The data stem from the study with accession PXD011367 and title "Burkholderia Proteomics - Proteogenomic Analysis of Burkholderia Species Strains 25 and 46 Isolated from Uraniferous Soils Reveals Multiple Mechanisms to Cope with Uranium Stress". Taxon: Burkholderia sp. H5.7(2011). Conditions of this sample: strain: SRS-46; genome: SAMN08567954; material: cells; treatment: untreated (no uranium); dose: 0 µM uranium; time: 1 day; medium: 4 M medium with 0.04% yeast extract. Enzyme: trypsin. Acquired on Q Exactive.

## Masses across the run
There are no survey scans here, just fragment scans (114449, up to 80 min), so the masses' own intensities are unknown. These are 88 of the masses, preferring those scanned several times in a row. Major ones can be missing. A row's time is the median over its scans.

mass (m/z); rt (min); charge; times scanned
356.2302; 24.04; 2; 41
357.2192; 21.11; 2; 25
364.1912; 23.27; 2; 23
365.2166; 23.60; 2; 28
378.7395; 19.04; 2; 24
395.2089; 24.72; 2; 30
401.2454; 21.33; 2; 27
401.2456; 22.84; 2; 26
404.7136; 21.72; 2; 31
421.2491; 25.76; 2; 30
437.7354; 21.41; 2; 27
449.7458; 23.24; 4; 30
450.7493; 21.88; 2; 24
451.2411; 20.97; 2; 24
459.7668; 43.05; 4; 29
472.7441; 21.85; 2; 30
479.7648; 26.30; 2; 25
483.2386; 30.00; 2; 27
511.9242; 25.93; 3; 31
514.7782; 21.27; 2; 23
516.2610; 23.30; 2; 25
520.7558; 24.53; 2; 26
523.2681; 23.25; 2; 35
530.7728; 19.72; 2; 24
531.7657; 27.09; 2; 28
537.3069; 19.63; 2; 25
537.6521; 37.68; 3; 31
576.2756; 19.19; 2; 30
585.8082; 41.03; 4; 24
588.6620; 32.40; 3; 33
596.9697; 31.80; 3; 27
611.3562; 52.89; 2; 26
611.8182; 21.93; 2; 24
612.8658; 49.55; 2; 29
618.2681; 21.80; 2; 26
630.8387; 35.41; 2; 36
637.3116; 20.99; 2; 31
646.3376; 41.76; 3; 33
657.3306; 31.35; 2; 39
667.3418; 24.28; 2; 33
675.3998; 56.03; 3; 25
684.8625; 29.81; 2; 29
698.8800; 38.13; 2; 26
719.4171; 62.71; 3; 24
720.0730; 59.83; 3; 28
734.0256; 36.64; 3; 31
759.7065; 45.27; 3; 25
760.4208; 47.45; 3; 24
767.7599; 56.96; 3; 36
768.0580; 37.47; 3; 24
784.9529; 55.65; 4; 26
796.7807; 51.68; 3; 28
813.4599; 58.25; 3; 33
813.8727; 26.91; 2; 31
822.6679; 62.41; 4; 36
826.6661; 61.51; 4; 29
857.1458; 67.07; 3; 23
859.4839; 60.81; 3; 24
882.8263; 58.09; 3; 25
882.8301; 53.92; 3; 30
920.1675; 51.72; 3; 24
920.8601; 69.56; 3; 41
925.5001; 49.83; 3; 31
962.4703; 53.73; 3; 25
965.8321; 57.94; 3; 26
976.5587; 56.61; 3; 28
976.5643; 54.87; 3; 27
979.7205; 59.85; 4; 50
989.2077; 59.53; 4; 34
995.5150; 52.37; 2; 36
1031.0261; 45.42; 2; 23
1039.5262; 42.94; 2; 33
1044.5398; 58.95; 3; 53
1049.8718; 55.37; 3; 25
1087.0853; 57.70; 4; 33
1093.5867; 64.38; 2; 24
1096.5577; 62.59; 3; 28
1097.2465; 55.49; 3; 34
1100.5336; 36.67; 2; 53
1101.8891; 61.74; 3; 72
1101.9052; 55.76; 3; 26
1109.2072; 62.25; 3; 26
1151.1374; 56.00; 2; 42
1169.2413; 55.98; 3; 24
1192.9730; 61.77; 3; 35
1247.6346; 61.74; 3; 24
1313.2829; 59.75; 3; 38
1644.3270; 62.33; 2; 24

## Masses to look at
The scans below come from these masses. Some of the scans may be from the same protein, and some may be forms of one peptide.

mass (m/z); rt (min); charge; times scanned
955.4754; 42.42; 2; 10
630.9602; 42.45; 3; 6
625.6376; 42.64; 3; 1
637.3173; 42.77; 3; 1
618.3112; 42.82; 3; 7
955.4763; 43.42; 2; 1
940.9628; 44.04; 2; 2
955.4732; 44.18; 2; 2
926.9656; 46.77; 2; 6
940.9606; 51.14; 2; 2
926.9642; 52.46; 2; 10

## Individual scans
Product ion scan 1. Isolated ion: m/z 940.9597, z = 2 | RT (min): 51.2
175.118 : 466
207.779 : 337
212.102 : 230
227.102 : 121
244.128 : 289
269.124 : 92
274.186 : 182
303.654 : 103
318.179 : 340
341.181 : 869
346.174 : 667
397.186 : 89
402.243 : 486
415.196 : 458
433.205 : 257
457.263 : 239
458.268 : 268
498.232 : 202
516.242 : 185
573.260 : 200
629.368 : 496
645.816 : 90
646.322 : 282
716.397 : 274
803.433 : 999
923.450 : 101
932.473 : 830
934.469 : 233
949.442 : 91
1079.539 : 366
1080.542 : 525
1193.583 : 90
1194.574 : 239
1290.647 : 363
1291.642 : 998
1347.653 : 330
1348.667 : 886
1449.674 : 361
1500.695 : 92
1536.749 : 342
Matched peaks: 175.12 (y1); 274.19 (y2); 402.24 (y3); 629.37 (y6); 716.40 (y7); 803.43 (y8); 932.47 (y9); 1079.54 (y10); 1193.58 (y11); 645.82 (y12++); 1347.65 (y13); 346.17 (b3); 433.21 (b4); 949.44 (b9); 415.20 (b4-H2O); 516.24 (b5-H2O); 573.26 (b6-H2O); 318.18 (a3); 212.10 (int(PN)); 269.12 (int(GPN))
Peptide: [+27.9949]-IGFSTGPNFESSGGIQVR
Reliability: 65%
Runners-up: IGFS[+27.9949]TGPNFESSGGIQVR (confidence 20%)
The peaks do not settle the modification site.

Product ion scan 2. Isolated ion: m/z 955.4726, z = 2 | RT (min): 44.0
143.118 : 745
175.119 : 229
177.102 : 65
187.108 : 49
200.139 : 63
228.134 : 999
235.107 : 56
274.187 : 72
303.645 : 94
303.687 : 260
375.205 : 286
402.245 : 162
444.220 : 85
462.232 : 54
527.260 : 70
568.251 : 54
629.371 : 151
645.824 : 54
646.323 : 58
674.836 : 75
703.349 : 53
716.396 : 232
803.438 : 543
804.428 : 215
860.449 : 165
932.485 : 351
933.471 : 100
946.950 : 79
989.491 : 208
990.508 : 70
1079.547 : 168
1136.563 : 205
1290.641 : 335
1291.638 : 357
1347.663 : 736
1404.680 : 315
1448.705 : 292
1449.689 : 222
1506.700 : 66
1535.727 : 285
Matched peaks: 175.12 (y1); 274.19 (y2); 402.25 (y3); 629.37 (y6); 716.40 (y7); 803.44 (y8); 932.49 (y9); 1079.55 (y10); 1290.64 (y12); 645.82 (y12++); 1347.66 (y13); 1448.71 (y14); 1535.73 (y15); 228.13 (b2); 375.21 (b3); 462.23 (b4); 444.22 (b4-H2O); 143.12 (a1); 200.14 (a2); 946.95 (precursor-NH3++); 235.11 (int(FS)); 646.32 (y12++ 13C); 1291.64 (y12 13C)
Peptide: [+57.0215]-IGFSTGPNFESSGGIQVR
Reliability: 70%

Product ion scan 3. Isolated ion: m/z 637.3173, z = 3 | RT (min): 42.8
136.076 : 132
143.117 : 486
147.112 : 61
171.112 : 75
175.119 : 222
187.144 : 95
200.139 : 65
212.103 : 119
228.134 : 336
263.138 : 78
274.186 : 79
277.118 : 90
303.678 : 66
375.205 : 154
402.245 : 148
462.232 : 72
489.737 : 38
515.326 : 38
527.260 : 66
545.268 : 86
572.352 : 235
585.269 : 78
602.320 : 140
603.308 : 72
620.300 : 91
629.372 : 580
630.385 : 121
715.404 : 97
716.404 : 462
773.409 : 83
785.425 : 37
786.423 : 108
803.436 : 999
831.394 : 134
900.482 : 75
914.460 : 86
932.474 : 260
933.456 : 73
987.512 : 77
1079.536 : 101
Matched peaks: 175.12 (y1); 274.19 (y2); 402.25 (y3); 515.33 (y4); 572.35 (y5); 629.37 (y6); 716.40 (y7); 803.44 (y8); 932.47 (y9); 1079.54 (y10); 171.11 (b1); 228.13 (b2); 375.21 (b3); 462.23 (b4); 620.30 (b6); 831.39 (b8); 785.43 (y8-H2O); 914.46 (y9-H2O); 545.27 (b5-H2O); 143.12 (a1); 200.14 (a2); 212.10 (int(PN)); 277.12 (int(FE))
Peptide: [+57.0215]-IGFSTGPNFESSGGIQVR
Reliability: 90%

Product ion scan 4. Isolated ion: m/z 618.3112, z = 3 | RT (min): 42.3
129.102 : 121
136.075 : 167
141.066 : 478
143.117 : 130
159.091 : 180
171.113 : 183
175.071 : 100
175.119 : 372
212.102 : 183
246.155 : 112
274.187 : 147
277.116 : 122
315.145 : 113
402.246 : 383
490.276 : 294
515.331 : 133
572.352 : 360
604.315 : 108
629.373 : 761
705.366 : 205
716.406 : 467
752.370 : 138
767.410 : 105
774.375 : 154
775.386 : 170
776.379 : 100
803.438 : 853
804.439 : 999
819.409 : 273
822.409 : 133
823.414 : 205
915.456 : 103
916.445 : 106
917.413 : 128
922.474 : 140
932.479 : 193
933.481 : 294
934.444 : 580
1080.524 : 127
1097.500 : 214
Compared with scan 3, the neutral mass is about 57.02 Da lighter. The peaks in common include scan 3's y2, y3, y4, y5, y6, y7, y8 and y9. Moved by the same mass: scan 3's b2 to 171.11, b8 to 774.38.
Matched peaks: 175.12 (y1); 274.19 (y2); 402.25 (y3); 515.33 (y4); 572.35 (y5); 629.37 (y6); 716.41 (y7); 803.44 (y8); 932.48 (y9); 171.11 (b2); 774.38 (b8); 915.46 (y9-NH3); 143.12 (a2); 175.07 (int(SS)); 212.10 (int(PN)); 277.12 (int(FE))
Peptide: IGFSTGPNFESSGGIQVR
Reliability: 99%

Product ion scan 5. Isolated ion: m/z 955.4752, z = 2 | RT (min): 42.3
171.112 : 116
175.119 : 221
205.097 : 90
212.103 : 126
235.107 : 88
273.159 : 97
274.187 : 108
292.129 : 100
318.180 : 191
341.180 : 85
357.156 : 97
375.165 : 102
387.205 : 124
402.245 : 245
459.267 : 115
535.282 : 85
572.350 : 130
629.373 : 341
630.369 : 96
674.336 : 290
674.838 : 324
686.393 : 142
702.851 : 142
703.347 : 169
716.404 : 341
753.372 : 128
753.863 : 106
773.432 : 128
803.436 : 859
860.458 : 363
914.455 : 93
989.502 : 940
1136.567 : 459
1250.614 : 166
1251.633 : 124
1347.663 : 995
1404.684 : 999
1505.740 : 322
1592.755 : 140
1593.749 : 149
The same neutral mass as scan 3, at another charge and at about the same time. A modification may sit on another residue here, which would move the fragments between the two sites. Shared peaks include that scan's y1, y2, y3, y5, y6, y7 and y8.
Matched peaks: 175.12 (y1); 274.19 (y2); 402.25 (y3); 572.35 (y5); 629.37 (y6); 716.40 (y7); 803.44 (y8); 989.50 (y9); 1136.57 (y10); 1250.61 (y11); 1347.66 (y12); 674.34 (y12++); 1404.68 (y13); 702.85 (y13++); 1505.74 (y14); 753.37 (y14++); 1592.76 (y15); 171.11 (b2); 318.18 (b3); 387.21 (b4-H2O); 205.10 (int(GF)); 212.10 (int(PN)); 235.11 (int(FS)); 292.13 (int(GFS)); 674.84 (y12++ 13C); 703.35 (y13++ 13C); 1593.75 (y15 13C)
Peptide: IGFSTGPNFE[+57.0215]SSGGIQVR
Reliability: 65%

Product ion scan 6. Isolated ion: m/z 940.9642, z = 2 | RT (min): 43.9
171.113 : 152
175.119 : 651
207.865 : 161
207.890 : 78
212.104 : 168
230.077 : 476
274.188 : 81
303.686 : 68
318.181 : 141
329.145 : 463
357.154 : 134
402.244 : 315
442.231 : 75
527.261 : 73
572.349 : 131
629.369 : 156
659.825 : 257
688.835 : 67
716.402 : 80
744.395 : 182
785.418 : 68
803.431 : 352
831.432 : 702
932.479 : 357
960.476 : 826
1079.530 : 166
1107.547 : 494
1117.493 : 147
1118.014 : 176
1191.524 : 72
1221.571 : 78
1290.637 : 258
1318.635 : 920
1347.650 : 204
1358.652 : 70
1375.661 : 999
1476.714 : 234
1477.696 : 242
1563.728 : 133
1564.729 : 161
Matched peaks: no assignments
Peptide: none found

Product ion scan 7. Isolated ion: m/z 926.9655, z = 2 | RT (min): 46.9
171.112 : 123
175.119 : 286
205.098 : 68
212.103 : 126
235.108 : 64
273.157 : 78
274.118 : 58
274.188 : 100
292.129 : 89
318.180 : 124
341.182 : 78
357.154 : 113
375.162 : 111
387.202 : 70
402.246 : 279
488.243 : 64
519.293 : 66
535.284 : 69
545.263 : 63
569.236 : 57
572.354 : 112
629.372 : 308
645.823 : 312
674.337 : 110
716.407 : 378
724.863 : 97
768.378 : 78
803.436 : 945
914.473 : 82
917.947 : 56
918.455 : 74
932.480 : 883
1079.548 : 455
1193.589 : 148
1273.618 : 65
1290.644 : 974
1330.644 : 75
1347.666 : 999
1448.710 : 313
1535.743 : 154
The same neutral mass as scan 4, in a different charge state, but 5 min later. Recurring here: that scan's y1, y2, y3, y5, y6, y7, y8 and y9.
Matched peaks: 175.12 (y1); 274.19 (y2); 402.25 (y3); 572.35 (y5); 629.37 (y6); 716.41 (y7); 803.44 (y8); 932.48 (y9); 1079.55 (y10); 1193.59 (y11); 1290.64 (y12); 645.82 (y12++); 1347.67 (y13); 674.34 (y13++); 1448.71 (y14); 724.86 (y14++); 1535.74 (y15); 768.38 (y15++); 171.11 (b2); 318.18 (b3); 914.47 (y9-H2O); 1273.62 (y12-NH3); 1330.64 (y13-NH3); 387.20 (b4-H2O); 918.46 (precursor-NH3++); 205.10 (int(GF)); 212.10 (int(PN)); 235.11 (int(FS)); 274.12 (int(GFS-H2O)); 292.13 (int(GFS))
Peptide: IGFSTGPNFESSGGIQVR
Reliability: 99%

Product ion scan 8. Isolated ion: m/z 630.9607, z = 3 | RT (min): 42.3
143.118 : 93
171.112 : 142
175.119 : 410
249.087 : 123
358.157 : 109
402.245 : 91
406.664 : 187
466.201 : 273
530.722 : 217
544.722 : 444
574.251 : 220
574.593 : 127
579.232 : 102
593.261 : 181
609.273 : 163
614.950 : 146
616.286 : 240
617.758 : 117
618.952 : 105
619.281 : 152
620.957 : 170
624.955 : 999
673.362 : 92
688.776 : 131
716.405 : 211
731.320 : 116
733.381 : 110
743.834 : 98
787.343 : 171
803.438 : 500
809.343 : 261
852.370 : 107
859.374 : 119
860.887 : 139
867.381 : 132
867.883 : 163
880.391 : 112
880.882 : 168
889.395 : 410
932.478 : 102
Matched peaks: 175.12 (y1); 402.25 (y3); 716.41 (y7); 803.44 (y8); 743.83 (y14++); 787.34 (y15++); 860.89 (y16++); 889.40 (y17++); 593.26 (y17+++); 171.11 (b2); 852.37 (y16-NH3++); 880.39 (y17-H2O++); 880.88 (y17-NH3++); 143.12 (a2); 624.96 (precursor-H2O+++)
Peptide: IGFSTGPNFESSGGIQVR with a calcium ion in place of two protons (+37.947 Da); the site is not settled
Reliability: 40%

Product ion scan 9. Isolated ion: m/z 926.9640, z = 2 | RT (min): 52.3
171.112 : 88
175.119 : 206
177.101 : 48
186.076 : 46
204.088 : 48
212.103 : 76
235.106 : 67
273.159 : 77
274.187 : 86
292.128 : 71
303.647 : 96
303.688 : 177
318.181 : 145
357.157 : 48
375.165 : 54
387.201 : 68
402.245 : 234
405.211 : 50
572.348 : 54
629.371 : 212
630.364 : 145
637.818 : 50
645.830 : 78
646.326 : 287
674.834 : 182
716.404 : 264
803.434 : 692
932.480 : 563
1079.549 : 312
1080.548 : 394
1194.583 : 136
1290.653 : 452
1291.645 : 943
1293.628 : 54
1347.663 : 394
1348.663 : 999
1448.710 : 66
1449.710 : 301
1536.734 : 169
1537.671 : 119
Same neutral mass as scan 4, at another charge, but 10 min later. The peaks in common include that scan's y1, y2, y3, y5, y6, y7, y8 and y9.
Matched peaks: 175.12 (y1); 274.19 (y2); 402.25 (y3); 572.35 (y5); 629.37 (y6); 716.40 (y7); 803.43 (y8); 932.48 (y9); 1079.55 (y10); 1290.65 (y12); 645.83 (y12++); 1347.66 (y13); 1448.71 (y14); 171.11 (b2); 318.18 (b3); 405.21 (b4); 387.20 (b4-H2O); 212.10 (int(PN)); 235.11 (int(FS)); 292.13 (int(GFS)); 1080.55 (y10 13C)
Peptide: IGFSTGPNFESSGGIQVR
Reliability: 99%

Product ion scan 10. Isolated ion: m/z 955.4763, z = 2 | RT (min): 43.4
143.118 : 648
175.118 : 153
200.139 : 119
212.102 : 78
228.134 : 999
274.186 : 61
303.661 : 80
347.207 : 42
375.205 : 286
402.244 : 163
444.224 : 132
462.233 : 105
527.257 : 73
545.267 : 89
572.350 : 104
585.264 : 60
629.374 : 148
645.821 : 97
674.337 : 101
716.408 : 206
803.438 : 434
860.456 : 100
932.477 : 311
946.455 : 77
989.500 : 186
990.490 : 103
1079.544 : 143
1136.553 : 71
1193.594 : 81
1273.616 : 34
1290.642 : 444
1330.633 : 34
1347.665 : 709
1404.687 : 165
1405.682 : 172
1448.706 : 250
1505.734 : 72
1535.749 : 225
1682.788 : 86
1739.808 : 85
The same neutral mass as scan 3, in a different charge state. The peaks in common include scan 3's y2, y3, y5, y6, y7, y8, y9 and y10.
Matched peaks: 175.12 (y1); 274.19 (y2); 402.24 (y3); 572.35 (y5); 629.37 (y6); 716.41 (y7); 803.44 (y8); 932.48 (y9); 1079.54 (y10); 1193.59 (y11); 1290.64 (y12); 645.82 (y12++); 1347.67 (y13); 674.34 (y13++); 1448.71 (y14); 1535.75 (y15); 1682.79 (y16); 1739.81 (y17); 228.13 (b2); 375.21 (b3); 462.23 (b4); 1273.62 (y12-NH3); 1330.63 (y13-NH3); 444.22 (b4-H2O); 545.27 (b5-H2O); 143.12 (a1); 200.14 (a2); 347.21 (a3); 946.46 (precursor-H2O++); 212.10 (int(PN))
Peptide: [+57.0215]-IGFSTGPNFESSGGIQVR
Reliability: 80%

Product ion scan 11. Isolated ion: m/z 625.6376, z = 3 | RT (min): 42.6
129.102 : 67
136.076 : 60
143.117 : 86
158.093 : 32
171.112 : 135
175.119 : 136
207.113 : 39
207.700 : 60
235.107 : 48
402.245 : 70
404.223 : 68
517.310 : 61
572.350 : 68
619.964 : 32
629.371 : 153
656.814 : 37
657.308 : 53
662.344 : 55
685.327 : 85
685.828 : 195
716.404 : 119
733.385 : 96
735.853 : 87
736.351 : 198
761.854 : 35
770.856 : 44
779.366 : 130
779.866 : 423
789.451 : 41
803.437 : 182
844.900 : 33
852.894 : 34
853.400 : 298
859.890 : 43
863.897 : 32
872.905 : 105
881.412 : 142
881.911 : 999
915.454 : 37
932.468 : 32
Against scan 7, the neutral mass is about 21.97 Da heavier. Recurring here: scan 7's b2, y1, y3, y5, y6, y7 and y8. Shifted by that mass, divided by the ion's charge: scan 7's y12++ to 656.81, y13++ to 685.33, y14++ to 735.85, y15++ to 779.37.
Matched peaks: 175.12 (y1); 402.25 (y3); 572.35 (y5); 629.37 (y6); 716.40 (y7); 803.44 (y8); 656.81 (y12++); 685.33 (y13++); 735.85 (y14++); 779.37 (y15++); 852.89 (y16++); 881.41 (y17++); 171.11 (b2); 158.09 (y1-NH3); 770.86 (y15-NH3++); 872.91 (y17-NH3++); 143.12 (a2); 619.96 (precursor-NH3+++)
Peptide: IGFSTGPNFESSGGIQVR plus a sodium ion in place of a proton (+21.982 Da), site not determined
Reliability: 90%

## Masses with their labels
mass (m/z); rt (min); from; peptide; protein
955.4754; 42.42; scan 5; IGFSTGPNFE[+57.0215]SSGGIQVR (uncertain); Uncharacterized protein (A0A105MZP1), if the peptide is right
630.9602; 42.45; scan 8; IGFSTGPNFESSGGIQVR + a calcium ion in place of two protons (+37.947 Da) (site open) (only a guess); Uncharacterized protein (A0A105MZP1), if the peptide is right
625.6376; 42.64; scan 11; IGFSTGPNFESSGGIQVR plus a sodium ion in place of a proton (+21.982 Da), site not determined; Uncharacterized protein (A0A105MZP1)
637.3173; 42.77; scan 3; [+57.0215]-IGFSTGPNFESSGGIQVR; Uncharacterized protein (A0A105MZP1)
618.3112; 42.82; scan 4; IGFSTGPNFESSGGIQVR; Uncharacterized protein (A0A105MZP1)
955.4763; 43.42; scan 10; [+57.0215]-IGFSTGPNFESSGGIQVR (uncertain); Uncharacterized protein (A0A105MZP1), if the peptide is right
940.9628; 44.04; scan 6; not assigned; -
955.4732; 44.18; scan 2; [+57.0215]-IGFSTGPNFESSGGIQVR (uncertain); Uncharacterized protein (A0A105MZP1), if the peptide is right
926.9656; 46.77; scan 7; IGFSTGPNFESSGGIQVR; Uncharacterized protein (A0A105MZP1)
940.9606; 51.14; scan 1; [+27.9949]-IGFSTGPNFESSGGIQVR (site uncertain); Uncharacterized protein (A0A105MZP1)
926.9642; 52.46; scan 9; IGFSTGPNFESSGGIQVR; Uncharacterized protein (A0A105MZP1)